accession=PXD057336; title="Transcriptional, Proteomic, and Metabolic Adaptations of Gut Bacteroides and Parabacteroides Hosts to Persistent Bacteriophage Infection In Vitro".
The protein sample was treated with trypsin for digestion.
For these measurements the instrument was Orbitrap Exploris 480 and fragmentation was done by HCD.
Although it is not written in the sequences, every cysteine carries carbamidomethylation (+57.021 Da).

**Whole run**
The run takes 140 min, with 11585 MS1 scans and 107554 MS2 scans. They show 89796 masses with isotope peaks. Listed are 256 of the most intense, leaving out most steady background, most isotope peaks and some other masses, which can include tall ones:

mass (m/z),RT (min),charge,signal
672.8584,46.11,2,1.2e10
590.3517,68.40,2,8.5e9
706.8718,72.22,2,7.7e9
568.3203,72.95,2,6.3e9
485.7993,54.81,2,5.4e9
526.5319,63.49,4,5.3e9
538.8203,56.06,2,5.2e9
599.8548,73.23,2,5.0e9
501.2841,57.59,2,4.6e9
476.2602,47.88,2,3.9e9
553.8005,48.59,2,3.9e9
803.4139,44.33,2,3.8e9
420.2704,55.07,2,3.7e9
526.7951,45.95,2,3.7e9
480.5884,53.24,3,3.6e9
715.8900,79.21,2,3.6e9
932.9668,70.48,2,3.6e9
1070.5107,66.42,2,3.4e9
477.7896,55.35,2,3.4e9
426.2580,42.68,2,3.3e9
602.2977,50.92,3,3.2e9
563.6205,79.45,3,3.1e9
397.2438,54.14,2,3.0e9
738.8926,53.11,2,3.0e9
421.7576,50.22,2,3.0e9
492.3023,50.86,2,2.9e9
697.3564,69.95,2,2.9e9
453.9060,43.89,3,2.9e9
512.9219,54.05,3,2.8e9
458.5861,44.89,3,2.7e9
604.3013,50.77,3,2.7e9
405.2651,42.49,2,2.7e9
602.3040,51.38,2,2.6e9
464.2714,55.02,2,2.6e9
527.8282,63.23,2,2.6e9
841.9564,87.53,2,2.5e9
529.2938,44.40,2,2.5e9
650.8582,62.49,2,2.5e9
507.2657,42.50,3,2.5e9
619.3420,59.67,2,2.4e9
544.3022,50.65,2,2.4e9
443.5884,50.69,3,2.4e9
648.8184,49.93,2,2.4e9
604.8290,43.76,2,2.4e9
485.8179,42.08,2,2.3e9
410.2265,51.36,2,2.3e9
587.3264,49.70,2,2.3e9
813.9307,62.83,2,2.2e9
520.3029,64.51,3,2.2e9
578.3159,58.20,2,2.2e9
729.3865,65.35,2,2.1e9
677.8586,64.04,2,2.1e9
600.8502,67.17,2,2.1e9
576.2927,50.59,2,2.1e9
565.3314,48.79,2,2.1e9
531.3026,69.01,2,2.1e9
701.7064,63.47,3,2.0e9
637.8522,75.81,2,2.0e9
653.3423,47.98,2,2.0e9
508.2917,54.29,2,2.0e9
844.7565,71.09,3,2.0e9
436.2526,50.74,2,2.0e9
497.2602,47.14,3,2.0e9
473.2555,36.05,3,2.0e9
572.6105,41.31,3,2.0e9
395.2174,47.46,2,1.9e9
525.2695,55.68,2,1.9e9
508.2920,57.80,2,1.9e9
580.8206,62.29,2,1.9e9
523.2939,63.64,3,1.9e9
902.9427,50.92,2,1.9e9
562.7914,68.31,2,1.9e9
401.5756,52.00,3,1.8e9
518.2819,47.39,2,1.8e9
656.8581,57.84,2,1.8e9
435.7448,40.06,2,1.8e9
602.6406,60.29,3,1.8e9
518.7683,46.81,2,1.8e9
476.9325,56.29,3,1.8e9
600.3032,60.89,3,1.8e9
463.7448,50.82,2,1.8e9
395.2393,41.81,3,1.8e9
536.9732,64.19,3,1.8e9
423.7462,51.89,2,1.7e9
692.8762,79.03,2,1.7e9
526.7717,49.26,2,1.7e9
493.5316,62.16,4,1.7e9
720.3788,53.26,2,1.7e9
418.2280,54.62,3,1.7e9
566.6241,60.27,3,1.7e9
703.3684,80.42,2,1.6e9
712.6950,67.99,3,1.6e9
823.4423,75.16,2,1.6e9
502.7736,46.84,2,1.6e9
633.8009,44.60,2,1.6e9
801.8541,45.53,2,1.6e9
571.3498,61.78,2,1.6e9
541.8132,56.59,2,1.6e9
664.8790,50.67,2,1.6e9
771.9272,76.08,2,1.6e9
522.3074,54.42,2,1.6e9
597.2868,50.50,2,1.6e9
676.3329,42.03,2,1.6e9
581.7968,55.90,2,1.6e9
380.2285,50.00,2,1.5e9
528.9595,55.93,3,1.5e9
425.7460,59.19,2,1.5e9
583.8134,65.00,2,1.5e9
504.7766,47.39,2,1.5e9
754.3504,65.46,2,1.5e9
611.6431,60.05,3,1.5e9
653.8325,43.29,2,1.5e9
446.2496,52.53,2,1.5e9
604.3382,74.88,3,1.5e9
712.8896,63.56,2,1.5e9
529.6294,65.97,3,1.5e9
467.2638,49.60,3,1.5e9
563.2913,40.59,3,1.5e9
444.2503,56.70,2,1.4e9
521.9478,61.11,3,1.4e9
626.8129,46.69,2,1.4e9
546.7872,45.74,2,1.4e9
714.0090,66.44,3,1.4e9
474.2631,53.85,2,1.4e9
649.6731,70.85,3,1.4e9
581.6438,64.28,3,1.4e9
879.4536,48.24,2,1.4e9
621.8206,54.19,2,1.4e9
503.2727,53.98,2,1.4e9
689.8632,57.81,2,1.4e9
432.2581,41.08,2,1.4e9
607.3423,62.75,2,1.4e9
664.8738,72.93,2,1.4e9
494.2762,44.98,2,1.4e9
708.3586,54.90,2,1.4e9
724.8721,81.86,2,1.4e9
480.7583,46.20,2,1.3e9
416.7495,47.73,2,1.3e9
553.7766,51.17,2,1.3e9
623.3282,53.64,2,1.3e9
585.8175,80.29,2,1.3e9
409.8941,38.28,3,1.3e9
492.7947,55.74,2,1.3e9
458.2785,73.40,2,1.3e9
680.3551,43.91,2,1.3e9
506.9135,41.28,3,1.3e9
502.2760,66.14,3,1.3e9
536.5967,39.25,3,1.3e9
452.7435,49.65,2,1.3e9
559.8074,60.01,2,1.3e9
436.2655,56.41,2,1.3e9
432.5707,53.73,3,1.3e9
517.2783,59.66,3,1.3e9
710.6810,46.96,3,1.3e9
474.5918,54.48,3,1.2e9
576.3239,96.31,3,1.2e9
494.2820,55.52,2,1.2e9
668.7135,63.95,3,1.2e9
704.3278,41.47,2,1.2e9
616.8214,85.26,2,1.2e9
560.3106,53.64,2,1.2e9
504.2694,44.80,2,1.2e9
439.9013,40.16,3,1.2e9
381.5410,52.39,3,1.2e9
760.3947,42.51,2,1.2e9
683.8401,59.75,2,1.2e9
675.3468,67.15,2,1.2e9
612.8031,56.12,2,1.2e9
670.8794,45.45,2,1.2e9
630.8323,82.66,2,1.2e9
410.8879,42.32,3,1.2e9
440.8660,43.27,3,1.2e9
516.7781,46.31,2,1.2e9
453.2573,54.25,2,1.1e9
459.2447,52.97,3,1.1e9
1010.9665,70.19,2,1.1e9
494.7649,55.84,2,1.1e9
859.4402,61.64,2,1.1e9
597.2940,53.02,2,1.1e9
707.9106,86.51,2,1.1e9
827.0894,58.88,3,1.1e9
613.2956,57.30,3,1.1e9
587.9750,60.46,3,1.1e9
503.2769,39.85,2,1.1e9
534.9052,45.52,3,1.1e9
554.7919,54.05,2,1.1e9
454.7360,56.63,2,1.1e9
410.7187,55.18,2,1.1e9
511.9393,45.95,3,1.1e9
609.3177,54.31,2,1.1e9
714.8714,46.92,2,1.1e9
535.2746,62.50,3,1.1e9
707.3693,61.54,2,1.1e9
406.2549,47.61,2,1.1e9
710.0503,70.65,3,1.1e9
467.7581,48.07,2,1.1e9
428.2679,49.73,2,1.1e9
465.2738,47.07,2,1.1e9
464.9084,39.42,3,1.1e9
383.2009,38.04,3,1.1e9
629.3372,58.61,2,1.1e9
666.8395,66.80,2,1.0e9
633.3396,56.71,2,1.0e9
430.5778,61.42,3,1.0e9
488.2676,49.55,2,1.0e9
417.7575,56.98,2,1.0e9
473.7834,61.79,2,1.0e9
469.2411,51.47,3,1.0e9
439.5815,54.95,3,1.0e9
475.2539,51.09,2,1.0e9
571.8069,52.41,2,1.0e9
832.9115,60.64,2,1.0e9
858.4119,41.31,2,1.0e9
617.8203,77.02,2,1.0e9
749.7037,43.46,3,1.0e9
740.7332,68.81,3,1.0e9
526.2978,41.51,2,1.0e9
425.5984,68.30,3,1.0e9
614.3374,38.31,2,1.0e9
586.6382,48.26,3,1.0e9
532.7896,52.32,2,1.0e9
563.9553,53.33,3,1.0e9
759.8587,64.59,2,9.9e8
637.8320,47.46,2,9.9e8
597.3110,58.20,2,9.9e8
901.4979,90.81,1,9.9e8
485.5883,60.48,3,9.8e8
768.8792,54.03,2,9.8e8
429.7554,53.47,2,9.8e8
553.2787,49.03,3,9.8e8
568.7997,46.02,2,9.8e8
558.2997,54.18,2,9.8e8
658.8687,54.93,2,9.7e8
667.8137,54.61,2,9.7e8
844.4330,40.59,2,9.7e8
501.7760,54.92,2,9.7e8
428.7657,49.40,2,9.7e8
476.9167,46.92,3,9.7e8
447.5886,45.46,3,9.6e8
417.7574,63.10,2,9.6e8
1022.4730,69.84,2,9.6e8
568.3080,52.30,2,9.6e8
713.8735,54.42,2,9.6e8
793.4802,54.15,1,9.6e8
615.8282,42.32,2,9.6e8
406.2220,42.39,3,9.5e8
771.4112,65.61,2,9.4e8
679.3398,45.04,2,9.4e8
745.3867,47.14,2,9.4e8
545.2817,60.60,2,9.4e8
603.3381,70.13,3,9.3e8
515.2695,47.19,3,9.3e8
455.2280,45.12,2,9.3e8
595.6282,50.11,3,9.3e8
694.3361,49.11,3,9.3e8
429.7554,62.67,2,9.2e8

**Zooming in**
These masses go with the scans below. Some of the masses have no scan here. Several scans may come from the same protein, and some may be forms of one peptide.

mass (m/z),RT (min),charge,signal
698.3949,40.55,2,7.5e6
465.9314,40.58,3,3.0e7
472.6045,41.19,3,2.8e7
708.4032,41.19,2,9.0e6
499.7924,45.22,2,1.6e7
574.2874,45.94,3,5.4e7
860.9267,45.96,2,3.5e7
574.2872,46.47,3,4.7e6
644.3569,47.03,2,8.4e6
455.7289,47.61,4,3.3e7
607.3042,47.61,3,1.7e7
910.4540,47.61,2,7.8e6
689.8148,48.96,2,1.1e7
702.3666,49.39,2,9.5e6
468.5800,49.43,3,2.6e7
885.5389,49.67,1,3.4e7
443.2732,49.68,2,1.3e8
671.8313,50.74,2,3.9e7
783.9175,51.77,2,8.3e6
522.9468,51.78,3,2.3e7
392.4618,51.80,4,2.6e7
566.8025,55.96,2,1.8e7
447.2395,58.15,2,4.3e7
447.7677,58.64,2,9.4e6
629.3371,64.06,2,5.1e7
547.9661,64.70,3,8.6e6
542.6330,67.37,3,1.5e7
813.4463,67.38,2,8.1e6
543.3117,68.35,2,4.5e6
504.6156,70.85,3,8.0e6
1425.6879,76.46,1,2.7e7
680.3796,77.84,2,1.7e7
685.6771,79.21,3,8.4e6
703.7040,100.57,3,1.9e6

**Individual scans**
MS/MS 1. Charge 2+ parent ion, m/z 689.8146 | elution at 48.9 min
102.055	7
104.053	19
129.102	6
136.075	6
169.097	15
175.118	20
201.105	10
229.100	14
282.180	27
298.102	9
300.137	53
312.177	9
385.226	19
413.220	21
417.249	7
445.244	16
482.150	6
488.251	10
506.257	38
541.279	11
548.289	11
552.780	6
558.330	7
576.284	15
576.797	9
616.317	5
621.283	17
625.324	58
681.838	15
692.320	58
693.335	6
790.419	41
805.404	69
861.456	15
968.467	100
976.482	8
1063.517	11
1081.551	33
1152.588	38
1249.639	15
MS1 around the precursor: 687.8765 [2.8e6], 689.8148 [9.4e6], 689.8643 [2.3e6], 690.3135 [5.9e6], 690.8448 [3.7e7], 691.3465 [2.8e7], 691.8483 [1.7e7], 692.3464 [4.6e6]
Sequence: EGESDAPNQYLR, probability 90%
Protein: Alpha-2-macroglobulin (DWX27_08205, A0AAQ0LQL7, Bacteroides intestinalis)
Annotated peaks:
a1 102.055
imm Y 136.075
y1 175.118
b3-H2O 298.102
y6 790.419
y7 861.456
y8 976.482
y9 1063.517

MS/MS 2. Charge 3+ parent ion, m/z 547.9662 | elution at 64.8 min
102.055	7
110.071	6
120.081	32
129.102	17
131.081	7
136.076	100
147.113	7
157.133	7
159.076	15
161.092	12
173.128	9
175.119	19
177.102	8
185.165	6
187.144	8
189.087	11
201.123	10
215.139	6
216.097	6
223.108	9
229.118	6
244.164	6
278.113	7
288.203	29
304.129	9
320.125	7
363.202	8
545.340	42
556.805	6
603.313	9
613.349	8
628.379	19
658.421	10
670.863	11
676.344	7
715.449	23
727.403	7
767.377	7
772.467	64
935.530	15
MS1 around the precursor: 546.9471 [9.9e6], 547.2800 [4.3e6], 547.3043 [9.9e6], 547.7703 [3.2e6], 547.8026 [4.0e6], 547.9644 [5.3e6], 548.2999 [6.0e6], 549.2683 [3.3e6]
Sequence: TSLDLEGNALPKDIR, probability 99%
Protein: Alpha-2-macroglobulin (DWX27_08205, A0AAQ0LQL7, Bacteroides intestinalis)
Annotated peaks:
imm E 102.055
a2 161.092
y1 175.119
b2 189.087
y2 288.203
y10^2 556.805
y11^2 613.349
y5 628.379
y12^2 670.863
y13^2 727.403
Looks chimeric with: ASYGGIGSIIR [z=2] - b2 159.076, y5 545.340, y6 658.421, y7 715.449, y8 772.467, y9 935.530

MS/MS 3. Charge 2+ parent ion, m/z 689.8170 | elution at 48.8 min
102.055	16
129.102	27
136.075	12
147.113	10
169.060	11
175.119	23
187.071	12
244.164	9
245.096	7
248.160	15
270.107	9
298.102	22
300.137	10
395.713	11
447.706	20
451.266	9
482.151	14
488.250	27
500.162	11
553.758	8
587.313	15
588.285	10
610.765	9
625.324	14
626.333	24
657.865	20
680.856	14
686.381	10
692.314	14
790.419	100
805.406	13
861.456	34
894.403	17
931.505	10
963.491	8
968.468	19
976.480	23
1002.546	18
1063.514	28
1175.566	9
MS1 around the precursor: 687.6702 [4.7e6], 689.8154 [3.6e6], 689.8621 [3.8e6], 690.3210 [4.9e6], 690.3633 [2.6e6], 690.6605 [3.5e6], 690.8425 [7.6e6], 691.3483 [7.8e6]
The same precursor as scan 1 and at about the same time. Shared peaks include scan 1's y1, y6, y7, y8 and y9.
Sequence: EGESDAPNQYLR, probability 99%
Protein: Alpha-2-macroglobulin (DWX27_08205, A0AAQ0LQL7, Bacteroides intestinalis)
Annotated peaks:
a1 102.055
imm Y 136.075
b2-H2O 169.060
y1 175.119
b2 187.071
b3-H2O 298.102
y6^2 395.713
y3 451.266
b5-H2O 500.162
y6 790.419
y7 861.456
y8 976.480
y9 1063.514
Looks chimeric with: GADRHEIDPDGGYVVSPER [z=3] - y5 587.313, y6 686.381, b8 894.403, y9 963.491, y11 1175.566

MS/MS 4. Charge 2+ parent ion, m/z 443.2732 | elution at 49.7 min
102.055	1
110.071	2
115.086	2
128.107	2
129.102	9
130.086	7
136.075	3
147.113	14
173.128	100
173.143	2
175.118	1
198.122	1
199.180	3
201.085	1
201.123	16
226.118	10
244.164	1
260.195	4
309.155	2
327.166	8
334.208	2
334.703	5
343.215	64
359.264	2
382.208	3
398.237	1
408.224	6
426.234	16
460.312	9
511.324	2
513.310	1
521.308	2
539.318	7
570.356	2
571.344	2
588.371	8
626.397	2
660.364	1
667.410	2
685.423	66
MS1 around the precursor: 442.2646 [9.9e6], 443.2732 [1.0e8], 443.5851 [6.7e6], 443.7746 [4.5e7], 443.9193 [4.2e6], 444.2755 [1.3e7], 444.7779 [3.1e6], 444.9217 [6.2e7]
Sequence: SLPQTVIK, probability 99%
Protein: Alpha-2-macroglobulin (DWX27_08205, A0AAQ0LQL7, Bacteroides intestinalis)
Annotated peaks:
y1-H2O 129.102
y1-NH3 130.086
y1 147.113
a2 173.128
PQ-CO internal 198.122
b2 201.123
PQ internal 226.118
y2 260.195
PQT-H2O internal 309.155
PQT internal 327.166
y6-H2O^2 334.208
y6-NH3^2 334.703
y6^2 343.215
y3 359.264
a4 398.237
b4-H2O 408.224
b4 426.234
y4 460.312
PQTVI internal 539.318
y5-H2O 570.356
y5-NH3 571.344
y5 588.371
y6-H2O 667.410
y6 685.423

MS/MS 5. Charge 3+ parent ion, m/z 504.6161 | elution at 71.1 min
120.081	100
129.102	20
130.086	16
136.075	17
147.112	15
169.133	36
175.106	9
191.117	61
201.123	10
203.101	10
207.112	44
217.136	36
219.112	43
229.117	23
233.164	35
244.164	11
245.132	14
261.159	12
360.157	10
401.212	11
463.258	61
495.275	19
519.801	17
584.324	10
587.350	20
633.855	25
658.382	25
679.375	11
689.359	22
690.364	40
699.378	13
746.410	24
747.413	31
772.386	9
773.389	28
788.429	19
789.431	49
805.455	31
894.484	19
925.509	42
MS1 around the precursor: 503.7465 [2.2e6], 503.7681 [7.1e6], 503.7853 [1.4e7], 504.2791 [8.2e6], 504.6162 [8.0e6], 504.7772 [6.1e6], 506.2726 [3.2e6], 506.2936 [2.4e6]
Sequence: IMVELPGIKEPER selected as M+1, probability 90%
Protein: Multifunctional fusion protein (secF, A0A3E4L2A3, Bacteroides intestinalis)
Annotated peaks:
a2 217.136
b2 245.132
MVE internal 360.157
y3 401.212
y8^2 463.258
y9^2 519.801
y10^2 584.324
y11^2 633.855
y12-H2O^2 690.364
y12^2 699.378
y8 925.509

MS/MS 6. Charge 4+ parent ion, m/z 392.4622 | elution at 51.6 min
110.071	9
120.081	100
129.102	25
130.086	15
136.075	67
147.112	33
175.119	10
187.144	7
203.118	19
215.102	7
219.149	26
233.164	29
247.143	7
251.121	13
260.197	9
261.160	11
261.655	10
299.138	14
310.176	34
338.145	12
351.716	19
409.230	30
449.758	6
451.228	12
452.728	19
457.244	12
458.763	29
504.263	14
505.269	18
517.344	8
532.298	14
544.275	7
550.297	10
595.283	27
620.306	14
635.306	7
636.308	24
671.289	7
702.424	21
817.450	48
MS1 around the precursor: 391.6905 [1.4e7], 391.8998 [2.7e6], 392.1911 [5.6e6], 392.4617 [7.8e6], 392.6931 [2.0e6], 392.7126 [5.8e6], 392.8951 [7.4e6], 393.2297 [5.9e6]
Sequence: AEHLVLPRPEDYK, probability 99%
Protein: Alpha-2-macroglobulin (DWX27_08205, A0AAQ0LQL7, Bacteroides intestinalis)
Annotated peaks:
imm H 110.071
y1-H2O 129.102
y1-NH3 130.086
imm Y 136.075
y1 147.112
y2 310.176
b3 338.145
b4 451.228
y7^2 452.728
b5 550.297
PRPED internal 595.283

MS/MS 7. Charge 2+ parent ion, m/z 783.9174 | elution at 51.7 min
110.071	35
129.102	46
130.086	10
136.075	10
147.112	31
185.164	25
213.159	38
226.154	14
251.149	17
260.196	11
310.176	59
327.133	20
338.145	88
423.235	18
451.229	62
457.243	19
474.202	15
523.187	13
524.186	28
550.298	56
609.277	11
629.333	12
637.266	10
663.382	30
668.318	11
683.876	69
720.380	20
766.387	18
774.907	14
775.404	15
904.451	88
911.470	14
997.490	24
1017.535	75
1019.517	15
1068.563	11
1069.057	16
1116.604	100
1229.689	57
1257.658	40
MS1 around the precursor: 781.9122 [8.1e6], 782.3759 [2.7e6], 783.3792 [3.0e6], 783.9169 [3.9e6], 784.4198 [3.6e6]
Same neutral mass as scan 6, in a different charge state and at about the same time. Shared peaks include that scan's b3, b4, b5, y1 and y2.
Sequence: AEHLVLPRPEDYK, probability 99%
Protein: Alpha-2-macroglobulin (DWX27_08205, A0AAQ0LQL7, Bacteroides intestinalis)
Annotated peaks:
imm H 110.071
y1-H2O 129.102
y1-NH3 130.086
imm Y 136.075
y1 147.112
LV-CO internal 185.164
LV internal 213.159
HL internal 251.149
y2 310.176
b3 338.145
a4 423.235
b4 451.229
b5 550.298
b11^2 629.333
b6 663.382
y11^2 683.876
precursor-H2O^2 774.907
precursor-NH3^2 775.404
y7 904.451
y8 1017.535
y9 1116.604
y10 1229.689
b11 1257.658

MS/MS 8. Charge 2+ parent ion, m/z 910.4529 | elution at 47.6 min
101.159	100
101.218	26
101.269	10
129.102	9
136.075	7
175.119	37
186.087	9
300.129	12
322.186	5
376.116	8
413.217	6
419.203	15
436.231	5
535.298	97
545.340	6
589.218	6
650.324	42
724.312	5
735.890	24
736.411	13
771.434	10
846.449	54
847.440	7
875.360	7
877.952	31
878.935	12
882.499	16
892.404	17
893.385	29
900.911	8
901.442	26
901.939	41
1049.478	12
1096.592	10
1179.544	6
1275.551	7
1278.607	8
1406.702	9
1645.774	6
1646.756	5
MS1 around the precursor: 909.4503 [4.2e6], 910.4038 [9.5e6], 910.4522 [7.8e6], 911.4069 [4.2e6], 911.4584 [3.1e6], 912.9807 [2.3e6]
Sequence: AYDMSRPVEPEKLER, probability 90%
Protein: NAD(P)H nitroreductase (DW712_18200, A0A414L4K8, Bacteroides intestinalis)
Annotated peaks:
imm Y 136.075
y1 175.119
y4 545.340
b6 724.312
y12^2 735.890
y6 771.434
precursor-H2O^2 901.442
precursor-NH3^2 901.939
b9 1049.478
y9 1096.592
b11 1275.551
b14 1645.774

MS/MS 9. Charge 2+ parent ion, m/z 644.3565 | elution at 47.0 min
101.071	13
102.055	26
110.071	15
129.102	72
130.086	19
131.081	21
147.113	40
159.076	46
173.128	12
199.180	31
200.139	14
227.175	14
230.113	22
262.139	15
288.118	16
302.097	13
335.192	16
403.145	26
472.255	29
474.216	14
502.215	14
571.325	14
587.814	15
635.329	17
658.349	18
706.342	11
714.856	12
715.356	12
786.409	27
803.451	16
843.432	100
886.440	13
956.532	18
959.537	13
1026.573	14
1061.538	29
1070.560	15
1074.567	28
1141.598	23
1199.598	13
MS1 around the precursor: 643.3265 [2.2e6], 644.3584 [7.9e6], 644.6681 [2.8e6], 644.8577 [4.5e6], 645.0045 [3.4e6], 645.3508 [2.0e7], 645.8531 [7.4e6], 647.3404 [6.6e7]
Sequence: LLAQRPEFADK, probability 99%
Protein: Cysteine synthase (cysK1, A0A6N2VG96, Bacteroides intestinalis)
Annotated peaks:
imm Q 101.071
imm E 102.055
y1-H2O 129.102
y1-NH3 130.086
y1 147.113
a2 199.180
b2 227.175
y2 262.139
y10^2 587.814
y6 706.342
b9 1026.573
y9 1061.538
b10 1141.598

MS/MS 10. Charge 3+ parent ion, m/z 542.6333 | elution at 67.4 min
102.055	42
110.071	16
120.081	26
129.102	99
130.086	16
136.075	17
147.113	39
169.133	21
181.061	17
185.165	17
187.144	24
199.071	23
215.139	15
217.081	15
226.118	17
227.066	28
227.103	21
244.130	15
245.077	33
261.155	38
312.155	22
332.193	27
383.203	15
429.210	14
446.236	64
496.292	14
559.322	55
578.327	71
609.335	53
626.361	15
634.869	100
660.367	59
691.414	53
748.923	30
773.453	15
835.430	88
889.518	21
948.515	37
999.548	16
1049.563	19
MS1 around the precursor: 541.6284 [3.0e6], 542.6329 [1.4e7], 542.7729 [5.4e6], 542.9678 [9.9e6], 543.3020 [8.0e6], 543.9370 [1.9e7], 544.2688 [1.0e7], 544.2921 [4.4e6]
Sequence: EDILRPELTLNANK, probability 99%
Protein: Alpha-2-macroglobulin (DWX27_08205, A0AAQ0LQL7, Bacteroides intestinalis)
Annotated peaks:
a1 102.055
y1-H2O 129.102
y1-NH3 130.086
y1 147.113
LT-CO internal 187.144
LT internal 215.139
a2 217.081
b2-H2O 227.066
PE internal 227.103
y2-NH3 244.130
b2 245.077
y2 261.155
y3 332.193
RPE internal 383.203
y4-NH3 429.210
y4 446.236
y5 559.322
y10^2 578.327
b5-H2O 609.335
y11-NH3^2 626.361
y11^2 634.869
y6 660.367
y12^2 691.414
y13^2 748.923
y7 773.453
b7-H2O 835.430
b8-H2O 948.515
y9 999.548
b9-H2O 1049.563

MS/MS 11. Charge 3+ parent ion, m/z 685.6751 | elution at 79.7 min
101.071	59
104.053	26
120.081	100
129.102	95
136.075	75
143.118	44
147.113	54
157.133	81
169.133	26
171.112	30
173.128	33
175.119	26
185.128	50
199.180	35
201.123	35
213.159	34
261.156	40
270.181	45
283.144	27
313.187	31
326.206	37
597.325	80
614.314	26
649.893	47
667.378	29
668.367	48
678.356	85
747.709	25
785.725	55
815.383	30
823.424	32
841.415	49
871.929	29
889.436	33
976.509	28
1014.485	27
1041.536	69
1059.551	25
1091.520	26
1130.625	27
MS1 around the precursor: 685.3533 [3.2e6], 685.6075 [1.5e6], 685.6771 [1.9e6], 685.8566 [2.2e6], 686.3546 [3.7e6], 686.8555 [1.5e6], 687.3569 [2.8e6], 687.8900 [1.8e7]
Sequence: ALQLCDEAISLYPDYKR, probability 90%
Protein: Alpha-2-macroglobulin (DWX27_08205, A0AAQ0LQL7, Bacteroides intestinalis)
Annotated peaks:
imm Q 101.071
imm Y 136.075
a2 157.133
y1 175.119
b2 185.128
b3 313.187
y5 678.356
y13^2 815.383
y6 841.415
y14^2 871.929
b9 1014.485
y8 1041.536

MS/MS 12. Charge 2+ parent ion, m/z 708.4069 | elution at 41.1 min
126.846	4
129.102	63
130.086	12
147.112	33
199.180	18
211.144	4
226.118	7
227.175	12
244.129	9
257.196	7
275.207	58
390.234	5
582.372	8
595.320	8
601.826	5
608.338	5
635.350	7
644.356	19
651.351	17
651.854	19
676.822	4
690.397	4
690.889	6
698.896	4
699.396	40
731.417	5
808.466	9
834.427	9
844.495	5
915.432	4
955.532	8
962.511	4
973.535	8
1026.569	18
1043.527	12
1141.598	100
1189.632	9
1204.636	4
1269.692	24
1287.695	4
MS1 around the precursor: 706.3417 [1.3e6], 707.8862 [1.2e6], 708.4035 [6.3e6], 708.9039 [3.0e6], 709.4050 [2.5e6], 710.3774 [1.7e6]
Against scan 9, this peptide measures about 128.10 Da heavier. Recurring here: scan 9's b2, b9, b10 and y1. Shifted by that mass, divided by the ion's charge: that scan's y2 to 390.234 (y3 here), y6 to 834.427 (y7 here), y9 to 1189.632 (y10 here), y10^2 to 651.854 (y11^2 here).
Sequence: LLAQRPEFADKK, probability 99%
Protein: Cysteine synthase (cysK1, A0A6N2VG96, Bacteroides intestinalis)
Annotated peaks:
y1-H2O 129.102
y1-NH3 130.086
y1 147.112
a2 199.180
b2 227.175
DK internal 244.129
y2-H2O 257.196
y2 275.207
y3 390.234
b5 582.372
y10^2 595.320
y5 608.338
b11^2 635.350
y11^2 651.854
precursor-H2O^2 699.396
b7 808.466
y7 834.427
b8 955.532
b9 1026.569
b10 1141.598
y10 1189.632
b11 1269.692

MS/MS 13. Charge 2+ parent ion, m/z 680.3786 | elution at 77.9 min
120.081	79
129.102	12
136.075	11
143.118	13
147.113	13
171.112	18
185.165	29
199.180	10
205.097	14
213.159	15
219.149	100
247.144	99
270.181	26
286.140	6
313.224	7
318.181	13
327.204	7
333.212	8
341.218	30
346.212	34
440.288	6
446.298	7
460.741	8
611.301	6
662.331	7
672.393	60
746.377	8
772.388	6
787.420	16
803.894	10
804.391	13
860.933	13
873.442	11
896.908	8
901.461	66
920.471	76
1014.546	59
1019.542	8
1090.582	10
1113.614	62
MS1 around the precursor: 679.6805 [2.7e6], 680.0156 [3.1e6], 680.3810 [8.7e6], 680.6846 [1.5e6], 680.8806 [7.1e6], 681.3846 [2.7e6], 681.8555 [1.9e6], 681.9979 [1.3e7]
Sequence: FVVINDPELSVK, probability 99%
Protein: NAD(P)H nitroreductase (DW712_18200, A0A414L4K8, Bacteroides intestinalis)
Annotated peaks:
imm F 120.081
y1-H2O 129.102
y1 147.113
VI-CO internal 185.165
VI internal 213.159
a2 219.149
b2 247.144
VIN internal 327.204
y3 333.212
b3 346.212
y4 446.298
y6 672.393
y7 787.420
y8 901.461
y9 1014.546
y10 1113.614
Looks chimeric with: GIVAVPEVGEVYK [z=2] - b2 171.112, b3 270.181, b4 341.218, b5 440.288, y8 920.471, y9 1019.542, y10 1090.582

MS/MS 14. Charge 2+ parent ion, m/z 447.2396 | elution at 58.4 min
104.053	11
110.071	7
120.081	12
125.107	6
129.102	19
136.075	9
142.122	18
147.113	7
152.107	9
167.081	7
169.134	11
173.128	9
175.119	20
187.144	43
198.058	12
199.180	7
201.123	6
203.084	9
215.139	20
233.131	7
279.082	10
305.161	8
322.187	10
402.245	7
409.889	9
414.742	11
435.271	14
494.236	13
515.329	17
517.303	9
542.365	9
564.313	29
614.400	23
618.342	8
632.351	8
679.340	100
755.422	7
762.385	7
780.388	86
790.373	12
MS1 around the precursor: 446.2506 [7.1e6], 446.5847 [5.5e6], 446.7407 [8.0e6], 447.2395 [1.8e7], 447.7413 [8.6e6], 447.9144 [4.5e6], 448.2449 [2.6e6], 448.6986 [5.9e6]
Sequence: LTDEIFR, probability 99%
Protein: Alpha-2-macroglobulin (DWX27_08205, A0AAQ0LQL7, Bacteroides intestinalis)
Annotated peaks:
imm F 120.081
y1 175.119
a2 187.144
b2 215.139
y2-NH3 305.161
y2 322.187
y3 435.271
y4 564.313
y5 679.340
y6-H2O 762.385
y6 780.388

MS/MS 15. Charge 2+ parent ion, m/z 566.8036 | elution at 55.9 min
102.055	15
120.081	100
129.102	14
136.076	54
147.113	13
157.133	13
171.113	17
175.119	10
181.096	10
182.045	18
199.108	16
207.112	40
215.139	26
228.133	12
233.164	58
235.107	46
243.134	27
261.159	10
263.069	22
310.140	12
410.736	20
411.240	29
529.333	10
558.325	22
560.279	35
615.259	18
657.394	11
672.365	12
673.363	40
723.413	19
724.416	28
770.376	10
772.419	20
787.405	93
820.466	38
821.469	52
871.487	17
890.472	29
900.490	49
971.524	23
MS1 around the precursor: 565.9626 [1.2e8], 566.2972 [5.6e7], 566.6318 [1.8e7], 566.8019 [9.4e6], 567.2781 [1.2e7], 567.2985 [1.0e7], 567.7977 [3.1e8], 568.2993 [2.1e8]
Sequence: LEAFNPAGSVK, probability 90%
Protein: Cysteine synthase (cysK1, A0A6N2VG96, Bacteroides intestinalis)
Annotated peaks:
imm E 102.055
imm F 120.081
y1-H2O 129.102
y1 147.113
a2 215.139
b2 243.134
y6 558.325
y7 672.365
y9 890.472
Looks chimeric with: YAINLNEAAR [z=2] - y1 175.119, b2 235.107, y5 560.279, y6 673.363, y7 787.405, y8 900.490, y9 971.524

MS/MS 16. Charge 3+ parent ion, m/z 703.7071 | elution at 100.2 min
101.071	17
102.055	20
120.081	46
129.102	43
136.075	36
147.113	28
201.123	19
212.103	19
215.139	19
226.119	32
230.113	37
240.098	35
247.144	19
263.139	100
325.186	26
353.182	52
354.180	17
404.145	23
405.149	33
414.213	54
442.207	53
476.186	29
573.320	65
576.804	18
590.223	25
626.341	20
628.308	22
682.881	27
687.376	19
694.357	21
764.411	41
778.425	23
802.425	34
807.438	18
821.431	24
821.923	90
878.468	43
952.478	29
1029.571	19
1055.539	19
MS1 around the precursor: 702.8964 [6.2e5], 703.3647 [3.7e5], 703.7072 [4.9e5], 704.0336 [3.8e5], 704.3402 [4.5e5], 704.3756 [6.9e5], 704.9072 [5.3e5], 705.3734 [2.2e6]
Sequence: ELASTEGLLAGISSGAAVYAAR selected as M+2, probability 40%; alternatively something else, probability 60%
Protein: Cysteine synthase (cysK1, A0A6N2VG96, Bacteroides intestinalis), if the peptide is right
Annotated peaks:
a1 102.055
imm Y 136.075
a2 215.139
y8 778.425
y10 952.478

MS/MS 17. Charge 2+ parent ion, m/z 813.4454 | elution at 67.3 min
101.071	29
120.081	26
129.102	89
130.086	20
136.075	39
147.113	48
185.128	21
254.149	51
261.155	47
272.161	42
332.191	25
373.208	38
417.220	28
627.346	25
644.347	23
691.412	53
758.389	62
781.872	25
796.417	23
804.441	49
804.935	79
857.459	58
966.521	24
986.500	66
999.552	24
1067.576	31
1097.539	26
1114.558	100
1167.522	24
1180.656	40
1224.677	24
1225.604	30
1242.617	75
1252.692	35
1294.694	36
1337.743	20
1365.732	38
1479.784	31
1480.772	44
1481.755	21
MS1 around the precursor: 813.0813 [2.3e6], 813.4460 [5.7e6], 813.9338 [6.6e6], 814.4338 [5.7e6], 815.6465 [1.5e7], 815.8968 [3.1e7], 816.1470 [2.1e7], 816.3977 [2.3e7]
The same neutral mass as scan 10, in a different charge state and at about the same time. Shared peaks include that scan's y1, y2, y3, y9 and y12^2.
Sequence: EDILRPELTLNANK, probability 99%
Protein: Alpha-2-macroglobulin (DWX27_08205, A0AAQ0LQL7, Bacteroides intestinalis)
Annotated peaks:
y1-H2O 129.102
y1-NH3 130.086
y1 147.113
y2 261.155
y3 332.191
b5 627.346
y12^2 691.412
precursor-H2O^2 804.441
precursor-NH3^2 804.935
b8 966.521
y9 999.552
b9 1067.576
b10 1180.656
b11 1294.694
a12 1337.743
b12 1365.732
b13 1479.784
Looks chimeric with: ISALQQEVNNLQNR [z=2] - b3 272.161, y3 417.220, y5 644.347, y6 758.389, y7 857.459, y8 986.500, y9 1114.558, y10 1242.617

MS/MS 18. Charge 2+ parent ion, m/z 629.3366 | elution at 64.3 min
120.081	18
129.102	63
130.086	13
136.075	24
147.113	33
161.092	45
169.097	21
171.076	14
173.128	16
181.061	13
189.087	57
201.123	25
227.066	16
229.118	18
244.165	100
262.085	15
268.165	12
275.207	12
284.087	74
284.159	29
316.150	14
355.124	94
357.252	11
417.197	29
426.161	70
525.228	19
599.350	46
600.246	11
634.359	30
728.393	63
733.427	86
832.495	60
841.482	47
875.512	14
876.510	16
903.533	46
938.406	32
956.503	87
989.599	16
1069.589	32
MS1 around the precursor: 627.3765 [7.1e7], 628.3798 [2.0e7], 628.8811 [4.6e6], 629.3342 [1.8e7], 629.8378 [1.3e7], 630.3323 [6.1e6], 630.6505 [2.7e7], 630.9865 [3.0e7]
Sequence: TSLDLEGNALPK, probability 99%
Protein: Alpha-2-macroglobulin (DWX27_08205, A0AAQ0LQL7, Bacteroides intestinalis)
Annotated peaks:
y1-H2O 129.102
y1-NH3 130.086
y1 147.113
a2 161.092
b2-H2O 171.076
SL-CO internal 173.128
b2 189.087
SL internal 201.123
LD internal 229.118
y2 244.165
b3-H2O 284.159
SLD internal 316.150
y3 357.252
b4 417.197
y6 599.350
y7 728.393
y8 841.482
y9 956.503
y10 1069.589

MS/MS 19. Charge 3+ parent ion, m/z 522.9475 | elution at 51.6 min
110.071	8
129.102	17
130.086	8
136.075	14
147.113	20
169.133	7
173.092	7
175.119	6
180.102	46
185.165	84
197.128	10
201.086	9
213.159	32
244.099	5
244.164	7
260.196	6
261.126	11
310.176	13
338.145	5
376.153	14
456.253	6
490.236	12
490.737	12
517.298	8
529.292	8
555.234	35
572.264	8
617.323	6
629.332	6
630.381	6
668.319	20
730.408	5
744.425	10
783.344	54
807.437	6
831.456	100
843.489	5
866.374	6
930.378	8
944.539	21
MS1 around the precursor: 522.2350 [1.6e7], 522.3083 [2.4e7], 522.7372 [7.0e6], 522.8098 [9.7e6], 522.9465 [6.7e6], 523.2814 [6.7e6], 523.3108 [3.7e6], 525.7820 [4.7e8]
The same neutral mass as scan 7, at another charge and at about the same time. The peaks in common include scan 7's b3, b11^2, y1 and y2.
Sequence: AEHLVLPRPEDYK, probability 90%
Protein: Alpha-2-macroglobulin (DWX27_08205, A0AAQ0LQL7, Bacteroides intestinalis)
Annotated peaks:
imm H 110.071
y1-H2O 129.102
y1-NH3 130.086
imm Y 136.075
y1 147.113
a2 173.092
b2 201.086
y2 310.176
b3 338.145
y11^3 456.253
b11^2 629.332
Looks chimeric with: LM[Oxidation]DIGCYR [z=2] - y1 175.119, b2 261.126, b3 376.153, y4 555.234, y5 668.319, y6 783.344, y7 930.378

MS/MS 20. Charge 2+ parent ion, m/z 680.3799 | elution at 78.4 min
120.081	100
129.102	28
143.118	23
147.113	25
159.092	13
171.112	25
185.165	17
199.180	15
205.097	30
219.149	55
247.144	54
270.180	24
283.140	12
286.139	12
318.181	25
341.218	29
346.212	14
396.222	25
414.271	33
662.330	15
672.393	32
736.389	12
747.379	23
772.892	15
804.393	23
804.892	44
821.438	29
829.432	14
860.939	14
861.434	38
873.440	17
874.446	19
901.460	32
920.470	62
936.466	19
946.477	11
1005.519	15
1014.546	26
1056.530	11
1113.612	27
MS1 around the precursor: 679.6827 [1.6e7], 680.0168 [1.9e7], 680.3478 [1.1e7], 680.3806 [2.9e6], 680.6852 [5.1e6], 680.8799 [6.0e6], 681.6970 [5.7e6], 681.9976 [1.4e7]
The same precursor as scan 13 and at about the same time. Shared peaks include scan 13's b2, b3, y1, y6, y8, y9 and y10.
Sequence: FVVINDPELSVK, probability 90%
Protein: NAD(P)H nitroreductase (DW712_18200, A0A414L4K8, Bacteroides intestinalis)
Annotated peaks:
imm F 120.081
y1-H2O 129.102
y1 147.113
a2 219.149
b2 247.144
b3 346.212
y6 672.393
y8 901.460
y9 1014.546
y10 1113.612

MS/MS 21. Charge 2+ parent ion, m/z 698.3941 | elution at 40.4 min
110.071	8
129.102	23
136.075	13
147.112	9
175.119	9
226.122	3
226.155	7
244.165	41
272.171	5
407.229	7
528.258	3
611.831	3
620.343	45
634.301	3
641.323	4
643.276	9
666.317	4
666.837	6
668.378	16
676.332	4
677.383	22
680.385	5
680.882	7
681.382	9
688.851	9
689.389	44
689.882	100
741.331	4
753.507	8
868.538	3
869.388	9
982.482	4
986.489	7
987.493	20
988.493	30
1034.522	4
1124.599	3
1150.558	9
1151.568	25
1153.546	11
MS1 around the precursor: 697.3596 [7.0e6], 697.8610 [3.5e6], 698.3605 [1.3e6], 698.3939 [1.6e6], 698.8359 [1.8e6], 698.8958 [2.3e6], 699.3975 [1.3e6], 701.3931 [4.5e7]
Sequence: NQREDVLLRPR, probability 90%
Protein: Alpha-2-macroglobulin (DWX27_08205, A0AAQ0LQL7, Bacteroides intestinalis)
Annotated peaks:
y1 175.119
y2 272.171
b4 528.258
b5 643.276
precursor-H2O^2 689.389
precursor-NH3^2 689.882
y6 753.507
y7 868.538
b9 1124.599

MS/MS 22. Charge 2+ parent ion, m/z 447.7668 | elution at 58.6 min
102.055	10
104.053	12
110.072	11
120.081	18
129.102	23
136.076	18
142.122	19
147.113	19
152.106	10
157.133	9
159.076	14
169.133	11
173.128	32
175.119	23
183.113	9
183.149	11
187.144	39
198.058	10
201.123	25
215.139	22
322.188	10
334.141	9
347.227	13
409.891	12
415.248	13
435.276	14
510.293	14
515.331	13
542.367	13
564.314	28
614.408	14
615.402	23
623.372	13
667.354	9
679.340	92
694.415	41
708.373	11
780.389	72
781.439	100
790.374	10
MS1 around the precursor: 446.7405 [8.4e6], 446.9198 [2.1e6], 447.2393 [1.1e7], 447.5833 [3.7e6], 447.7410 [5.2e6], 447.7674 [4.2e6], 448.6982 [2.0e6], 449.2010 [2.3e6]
Sequence: ISALYSLK, probability 99%
Protein: Alpha-2-macroglobulin (DWX27_08205, A0AAQ0LQL7, Bacteroides intestinalis)
Annotated peaks:
y1-H2O 129.102
imm Y 136.076
y1 147.113
a2 173.128
b2-H2O 183.113
b2 201.123
y3 347.227
y4 510.293
y5 623.372
y6 694.415
y7 781.439

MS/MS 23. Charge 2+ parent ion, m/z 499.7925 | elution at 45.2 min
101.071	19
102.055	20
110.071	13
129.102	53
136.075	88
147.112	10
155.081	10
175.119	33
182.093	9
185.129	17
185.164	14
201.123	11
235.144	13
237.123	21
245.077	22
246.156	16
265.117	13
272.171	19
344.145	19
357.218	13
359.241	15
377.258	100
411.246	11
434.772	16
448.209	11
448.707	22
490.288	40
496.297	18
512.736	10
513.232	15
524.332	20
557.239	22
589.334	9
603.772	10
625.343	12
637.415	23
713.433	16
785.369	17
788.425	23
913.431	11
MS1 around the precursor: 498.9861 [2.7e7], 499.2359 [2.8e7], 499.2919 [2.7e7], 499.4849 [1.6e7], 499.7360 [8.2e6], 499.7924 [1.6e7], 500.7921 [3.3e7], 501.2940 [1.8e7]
Sequence: EDVLLRPR selected as M+1, probability 98%
Protein: Alpha-2-macroglobulin (DWX27_08205, A0AAQ0LQL7, Bacteroides intestinalis)
Annotated peaks:
a1 102.055
y1 175.119
b2 245.077
y2 272.171
b3 344.145
y6^2 377.258
y3-NH3 411.246
y7^2 434.772
precursor-H2O^2 490.288
y4-NH3 524.332
y5-NH3 637.415

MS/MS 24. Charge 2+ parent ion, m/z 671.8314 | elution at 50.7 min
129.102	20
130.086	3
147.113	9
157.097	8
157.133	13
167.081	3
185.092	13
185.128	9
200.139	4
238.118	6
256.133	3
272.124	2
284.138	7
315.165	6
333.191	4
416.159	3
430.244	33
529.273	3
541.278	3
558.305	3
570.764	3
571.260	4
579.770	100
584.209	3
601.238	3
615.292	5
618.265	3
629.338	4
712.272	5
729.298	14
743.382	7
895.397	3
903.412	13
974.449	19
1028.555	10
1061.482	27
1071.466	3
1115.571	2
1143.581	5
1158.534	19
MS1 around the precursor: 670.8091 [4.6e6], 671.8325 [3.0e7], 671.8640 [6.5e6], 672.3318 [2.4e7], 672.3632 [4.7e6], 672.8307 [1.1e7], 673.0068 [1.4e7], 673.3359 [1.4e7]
Sequence: LAPSACNAQPWK, probability 99%
Protein: NAD(P)H nitroreductase (DW712_18200, A0A414L4K8, Bacteroides intestinalis)
Annotated peaks:
y1-H2O 129.102
y1-NH3 130.086
y1 147.113
PS-CO internal 157.097
a2 157.133
PS-H2O internal 167.081
PS internal 185.092
b2 185.128
PW internal 284.138
y2 333.191
PSAC internal 416.159
y3 430.244
y4-NH3 541.278
y4 558.305
y10-H2O^2 570.764
y10-NH3^2 571.260
y10^2 579.770
PSACNA internal 601.238
y11^2 615.292
y5 629.338
y6 743.382
y7 903.412
y8 974.449
y9 1061.482
y10 1158.534

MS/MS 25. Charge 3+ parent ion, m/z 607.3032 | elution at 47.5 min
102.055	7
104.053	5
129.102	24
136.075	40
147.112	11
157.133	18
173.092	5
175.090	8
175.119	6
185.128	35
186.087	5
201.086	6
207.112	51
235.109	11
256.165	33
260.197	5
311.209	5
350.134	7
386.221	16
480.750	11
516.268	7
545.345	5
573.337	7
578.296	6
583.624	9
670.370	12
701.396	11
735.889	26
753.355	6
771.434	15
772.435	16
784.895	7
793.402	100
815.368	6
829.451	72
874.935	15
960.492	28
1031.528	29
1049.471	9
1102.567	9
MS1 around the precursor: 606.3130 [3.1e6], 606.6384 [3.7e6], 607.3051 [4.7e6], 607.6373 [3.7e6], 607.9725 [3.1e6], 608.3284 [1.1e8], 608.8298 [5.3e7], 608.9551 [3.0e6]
Same neutral mass as scan 8, in a different charge state and at about the same time. Recurring here: scan 8's b9, y1, y4, y6 and y12^2.
Sequence: AYDMSRPVEPEKLER, probability 99%
Protein: NAD(P)H nitroreductase (DW712_18200, A0A414L4K8, Bacteroides intestinalis)
Annotated peaks:
imm E 102.055
imm M 104.053
imm Y 136.075
y1 175.119
a2 207.112
b2 235.109
b3 350.134
y6^2 386.221
y4 545.345
y14^3 583.624
y11^2 670.370
y12^2 735.889
y6 771.434
y13-NH3^2 784.895
y13^2 793.402
y14^2 874.935
b9 1049.471

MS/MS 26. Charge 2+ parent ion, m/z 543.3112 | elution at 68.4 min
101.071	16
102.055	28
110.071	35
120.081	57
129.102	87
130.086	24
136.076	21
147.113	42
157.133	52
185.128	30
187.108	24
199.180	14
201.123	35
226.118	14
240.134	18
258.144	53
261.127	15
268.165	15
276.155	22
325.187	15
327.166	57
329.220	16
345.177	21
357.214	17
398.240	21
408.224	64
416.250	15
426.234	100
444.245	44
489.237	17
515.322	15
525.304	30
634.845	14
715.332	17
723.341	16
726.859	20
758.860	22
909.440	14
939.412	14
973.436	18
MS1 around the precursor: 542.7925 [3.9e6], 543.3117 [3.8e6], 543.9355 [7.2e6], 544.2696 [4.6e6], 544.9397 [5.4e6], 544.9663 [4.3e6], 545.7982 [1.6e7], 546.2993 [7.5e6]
Sequence: TLPGRPM[Oxidation]AVK, probability 45%; alternatively something else, probability 55%
Protein: Fumarate hydratase (KHY35_15415, A0A943HSH8, Bacteroides thetaiotaomicron), if the peptide is right
Annotated peaks:
y1-H2O 129.102
y1-NH3 130.086
y1 147.113
b5 525.304

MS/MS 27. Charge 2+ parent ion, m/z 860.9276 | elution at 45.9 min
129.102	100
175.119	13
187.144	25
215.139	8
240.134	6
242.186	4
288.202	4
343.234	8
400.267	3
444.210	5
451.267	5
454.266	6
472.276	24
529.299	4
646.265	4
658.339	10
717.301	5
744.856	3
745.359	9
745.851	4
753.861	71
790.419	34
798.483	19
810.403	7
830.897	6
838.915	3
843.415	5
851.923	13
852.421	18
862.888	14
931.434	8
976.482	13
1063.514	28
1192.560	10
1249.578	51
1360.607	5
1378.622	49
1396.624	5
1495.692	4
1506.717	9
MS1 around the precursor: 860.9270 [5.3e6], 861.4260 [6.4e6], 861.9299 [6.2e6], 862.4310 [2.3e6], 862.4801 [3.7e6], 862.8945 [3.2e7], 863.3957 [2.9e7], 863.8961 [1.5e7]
Relative to scan 3, this peptide measures about 342.22 Da heavier. Shared peaks include that scan's y1, y3, y6, y8 and y9. Moved by the same mass: that scan's b2 to 529.299 (b5 here).
Sequence: TLKEGESDAPNQYLR, probability 99%
Protein: Alpha-2-macroglobulin (DWX27_08205, A0AAQ0LQL7, Bacteroides intestinalis)
Annotated peaks:
y1 175.119
a2 187.144
b2 215.139
LK internal 242.186
y2 288.202
b3 343.234
KEGE internal 444.210
y3 451.267
b4-H2O 454.266
b4 472.276
b5 529.299
b6 658.339
y13-H2O^2 744.856
y13^2 753.861
y6 790.419
y14^2 810.403
precursor-H2O^2 851.923
precursor-NH3^2 852.421
b9 931.434
y8 976.482
y9 1063.514
y10 1192.560
y11 1249.578
y12-H2O 1360.607
y12 1378.622
y13 1506.717

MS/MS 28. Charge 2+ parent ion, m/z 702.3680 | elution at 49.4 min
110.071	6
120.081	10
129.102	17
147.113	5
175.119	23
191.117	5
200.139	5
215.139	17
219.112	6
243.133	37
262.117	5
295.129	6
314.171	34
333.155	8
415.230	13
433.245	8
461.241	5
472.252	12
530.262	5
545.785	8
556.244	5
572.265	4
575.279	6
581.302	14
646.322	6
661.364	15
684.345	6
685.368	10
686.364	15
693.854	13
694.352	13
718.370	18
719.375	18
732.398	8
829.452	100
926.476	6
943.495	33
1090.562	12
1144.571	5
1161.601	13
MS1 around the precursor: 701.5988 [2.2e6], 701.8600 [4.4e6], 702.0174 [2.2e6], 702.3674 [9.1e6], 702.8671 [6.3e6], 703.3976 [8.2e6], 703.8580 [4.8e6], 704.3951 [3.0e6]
Relative to scan 15, the neutral mass is about 271.13 Da heavier. Recurring here: scan 15's b2. Moved by the same mass: that scan's y6 to 829.452 (y8 here), y7 to 943.495 (y9 here), y9 to 1161.601 (y11 here).
Sequence: LEAFNPAGSVKDR, probability 99%
Protein: Cysteine synthase (cysK1, A0A6N2VG96, Bacteroides intestinalis)
Annotated peaks:
imm F 120.081
y1 175.119
AF-CO internal 191.117
a2 215.139
AF internal 219.112
b2 243.133
FN internal 262.117
b3 314.171
AFN internal 333.155
y8^2 415.230
a4 433.245
b4 461.241
y9^2 472.252
y10^2 545.785
b5 575.279
y11^2 581.302
y6 661.364
precursor-NH3^2 693.854
precursor-NH3^2 M+1 694.352
y7 732.398
y8 829.452
y9-NH3 926.476
y9 943.495
y10 1090.562
y11-NH3 1144.571
y11 1161.601

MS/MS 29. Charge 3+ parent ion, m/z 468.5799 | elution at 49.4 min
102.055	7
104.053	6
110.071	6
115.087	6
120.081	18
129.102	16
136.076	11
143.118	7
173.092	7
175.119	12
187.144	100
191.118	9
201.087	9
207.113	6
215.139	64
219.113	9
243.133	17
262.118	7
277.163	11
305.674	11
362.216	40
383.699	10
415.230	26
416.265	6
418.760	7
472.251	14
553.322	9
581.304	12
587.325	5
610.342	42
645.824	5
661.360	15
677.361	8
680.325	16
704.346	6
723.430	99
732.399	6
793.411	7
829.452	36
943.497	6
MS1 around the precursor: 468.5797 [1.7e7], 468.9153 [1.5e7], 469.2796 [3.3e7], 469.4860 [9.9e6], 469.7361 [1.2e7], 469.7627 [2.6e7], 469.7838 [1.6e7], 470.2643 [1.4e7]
Same neutral mass as scan 28, in a different charge state and at about the same time. Shared peaks include scan 28's y1, y6, y7, y8, y8^2, y9, y9^2 and y11^2.
Sequence: LEAFNPAGSVKDR, probability 99%
Protein: Cysteine synthase (cysK1, A0A6N2VG96, Bacteroides intestinalis)
Annotated peaks:
imm E 102.055
imm F 120.081
y1 175.119
a2 215.139
b2 243.133
y8^2 415.230
y9^2 472.251
y11^2 581.304
y12^2 645.824
y6 661.360
y7 732.399
y8 829.452
y9 943.497

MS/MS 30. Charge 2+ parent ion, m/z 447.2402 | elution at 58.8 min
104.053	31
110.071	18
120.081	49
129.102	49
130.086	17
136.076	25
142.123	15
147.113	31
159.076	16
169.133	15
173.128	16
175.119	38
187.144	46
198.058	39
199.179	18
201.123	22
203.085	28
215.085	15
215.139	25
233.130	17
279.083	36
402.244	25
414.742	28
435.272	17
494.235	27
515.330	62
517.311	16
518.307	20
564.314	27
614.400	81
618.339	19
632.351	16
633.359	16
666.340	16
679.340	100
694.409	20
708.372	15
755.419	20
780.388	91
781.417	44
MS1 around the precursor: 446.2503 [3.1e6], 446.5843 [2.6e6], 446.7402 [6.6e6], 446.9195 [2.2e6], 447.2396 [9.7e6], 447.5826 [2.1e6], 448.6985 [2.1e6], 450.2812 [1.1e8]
Same precursor as scan 14 and at about the same time. Recurring here: scan 14's b2, y1, y3, y4, y5 and y6.
Sequence: LTDEIFR, probability 98%
Protein: Alpha-2-macroglobulin (DWX27_08205, A0AAQ0LQL7, Bacteroides intestinalis)
Annotated peaks:
imm F 120.081
y1 175.119
a2 187.144
b2 215.139
y3 435.272
y4 564.314
y5 679.340
y6 780.388

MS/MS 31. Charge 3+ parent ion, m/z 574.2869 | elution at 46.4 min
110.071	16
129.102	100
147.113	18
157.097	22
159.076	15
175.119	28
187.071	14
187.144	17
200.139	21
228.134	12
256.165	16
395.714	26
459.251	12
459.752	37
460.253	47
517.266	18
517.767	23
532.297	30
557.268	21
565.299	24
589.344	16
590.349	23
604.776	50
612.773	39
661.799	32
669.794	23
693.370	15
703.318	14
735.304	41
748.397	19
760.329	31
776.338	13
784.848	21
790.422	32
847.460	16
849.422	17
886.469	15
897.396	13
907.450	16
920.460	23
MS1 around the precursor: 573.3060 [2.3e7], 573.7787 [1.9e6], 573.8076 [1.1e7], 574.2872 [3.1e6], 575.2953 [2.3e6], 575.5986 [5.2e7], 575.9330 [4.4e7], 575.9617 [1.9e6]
Against scan 3, the neutral mass is about 342.22 Da heavier. Shared peaks include that scan's y1, y6 and y6^2.
Sequence: TLKEGESDAPNQYLR, probability 60%; alternatively something else, probability 40%
Protein: Alpha-2-macroglobulin (DWX27_08205, A0AAQ0LQL7, Bacteroides intestinalis), if the peptide is right
Annotated peaks:
y1 175.119
a2 187.144
y6^2 395.714
y5 693.370
y6 790.422

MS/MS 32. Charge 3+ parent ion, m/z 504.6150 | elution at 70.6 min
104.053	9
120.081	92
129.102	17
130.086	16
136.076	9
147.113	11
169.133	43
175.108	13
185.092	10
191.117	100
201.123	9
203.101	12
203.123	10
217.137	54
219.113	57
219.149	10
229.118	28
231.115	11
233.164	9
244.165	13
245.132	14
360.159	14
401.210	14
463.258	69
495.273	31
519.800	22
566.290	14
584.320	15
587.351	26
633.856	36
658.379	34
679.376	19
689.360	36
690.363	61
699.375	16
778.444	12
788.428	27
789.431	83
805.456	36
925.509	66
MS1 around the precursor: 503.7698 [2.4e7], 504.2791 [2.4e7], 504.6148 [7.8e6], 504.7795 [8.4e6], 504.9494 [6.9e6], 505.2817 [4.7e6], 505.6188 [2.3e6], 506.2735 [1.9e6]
Sequence: IMVELPGIKEPER selected as M+1, probability 90%
Protein: Multifunctional fusion protein (secF, A0A3E4L2A3, Bacteroides intestinalis)
Annotated peaks:
imm M 104.053
a2 217.137
b2 245.132
MVE internal 360.159
y3 401.210
y8^2 463.258
y9^2 519.800
y10^2 584.320
y11^2 633.856
y12-H2O^2 690.363
y12^2 699.375
y8 925.509

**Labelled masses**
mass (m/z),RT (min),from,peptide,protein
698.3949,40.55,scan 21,NQREDVLLRPR,Alpha-2-macroglobulin (A0AAQ0LQL7)
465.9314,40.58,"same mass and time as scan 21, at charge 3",NQREDVLLRPR,Alpha-2-macroglobulin (A0AAQ0LQL7)
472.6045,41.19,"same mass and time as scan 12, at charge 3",LLAQRPEFADKK,cysK1
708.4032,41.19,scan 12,LLAQRPEFADKK,cysK1
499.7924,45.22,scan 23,EDVLLRPR selected as M+1,Alpha-2-macroglobulin (A0AAQ0LQL7)
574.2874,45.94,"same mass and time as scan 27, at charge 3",TLKEGESDAPNQYLR,Alpha-2-macroglobulin (A0AAQ0LQL7)
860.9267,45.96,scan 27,TLKEGESDAPNQYLR,Alpha-2-macroglobulin (A0AAQ0LQL7)
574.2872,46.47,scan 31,TLKEGESDAPNQYLR (uncertain),"Alpha-2-macroglobulin (A0AAQ0LQL7), if the peptide is right"
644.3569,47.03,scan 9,LLAQRPEFADK,cysK1
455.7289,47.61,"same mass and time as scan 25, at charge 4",AYDMSRPVEPEKLER,NAD(P)H nitroreductase (A0A414L4K8)
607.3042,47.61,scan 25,AYDMSRPVEPEKLER,NAD(P)H nitroreductase (A0A414L4K8)
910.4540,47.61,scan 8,AYDMSRPVEPEKLER,NAD(P)H nitroreductase (A0A414L4K8)
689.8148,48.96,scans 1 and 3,EGESDAPNQYLR,Alpha-2-macroglobulin (A0AAQ0LQL7)
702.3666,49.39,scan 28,LEAFNPAGSVKDR,cysK1
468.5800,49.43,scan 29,LEAFNPAGSVKDR,cysK1
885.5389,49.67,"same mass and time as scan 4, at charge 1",SLPQTVIK,Alpha-2-macroglobulin (A0AAQ0LQL7)
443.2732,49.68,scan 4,SLPQTVIK,Alpha-2-macroglobulin (A0AAQ0LQL7)
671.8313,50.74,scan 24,LAPSACNAQPWK,NAD(P)H nitroreductase (A0A414L4K8)
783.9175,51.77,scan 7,AEHLVLPRPEDYK,Alpha-2-macroglobulin (A0AAQ0LQL7)
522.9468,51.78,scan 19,AEHLVLPRPEDYK,Alpha-2-macroglobulin (A0AAQ0LQL7)
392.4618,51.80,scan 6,AEHLVLPRPEDYK,Alpha-2-macroglobulin (A0AAQ0LQL7)
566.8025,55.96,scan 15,LEAFNPAGSVK,cysK1
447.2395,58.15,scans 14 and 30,LTDEIFR,Alpha-2-macroglobulin (A0AAQ0LQL7)
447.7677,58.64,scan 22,ISALYSLK,Alpha-2-macroglobulin (A0AAQ0LQL7)
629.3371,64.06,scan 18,TSLDLEGNALPK,Alpha-2-macroglobulin (A0AAQ0LQL7)
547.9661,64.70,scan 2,TSLDLEGNALPKDIR,Alpha-2-macroglobulin (A0AAQ0LQL7)
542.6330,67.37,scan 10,EDILRPELTLNANK,Alpha-2-macroglobulin (A0AAQ0LQL7)
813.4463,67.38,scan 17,EDILRPELTLNANK,Alpha-2-macroglobulin (A0AAQ0LQL7)
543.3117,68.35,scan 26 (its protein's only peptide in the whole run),TLPGRPM[Oxidation]AVK (only a guess),"Fumarate hydratase (A0A943HSH8), if the peptide is right (rests on one peptide)"
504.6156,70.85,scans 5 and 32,IMVELPGIKEPER selected as M+1,secF
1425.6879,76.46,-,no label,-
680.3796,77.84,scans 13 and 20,FVVINDPELSVK,NAD(P)H nitroreductase (A0A414L4K8)
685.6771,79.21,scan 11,ALQLCDEAISLYPDYKR,Alpha-2-macroglobulin (A0AAQ0LQL7)
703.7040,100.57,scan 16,ELASTEGLLAGISSGAAVYAAR selected as M+2 (only a guess),"cysK1, if the peptide is right"

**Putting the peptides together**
- Scans 1, 2, 3, 4, 6, 7, 10, 11, 14, 17, 18, 19, 21, 22, 23, 27 and 30: 12 peptides of Alpha-2-macroglobulin (DWX27_08205, A0AAQ0LQL7, Bacteroides intestinalis). These scans cover residues 42-56, 132-146, 257-282, 317-355 and 408-420 of its 1926 residues. Scan 31 may belong here too.
- Scans 8, 13, 20, 24 and 25: 3 peptides of NAD(P)H nitroreductase (DW712_18200, A0A414L4K8, Bacteroides intestinalis). These scans cover residues 16-30 and 37-60 of its 179 residues.
- Scans 9, 12, 15, 28 and 29: 4 peptides of Cysteine synthase (cysK1, A0A6N2VG96, Bacteroides intestinalis). These scans cover residues 37-49 and 279-290 of its 316 residues. Scan 16 may belong here too.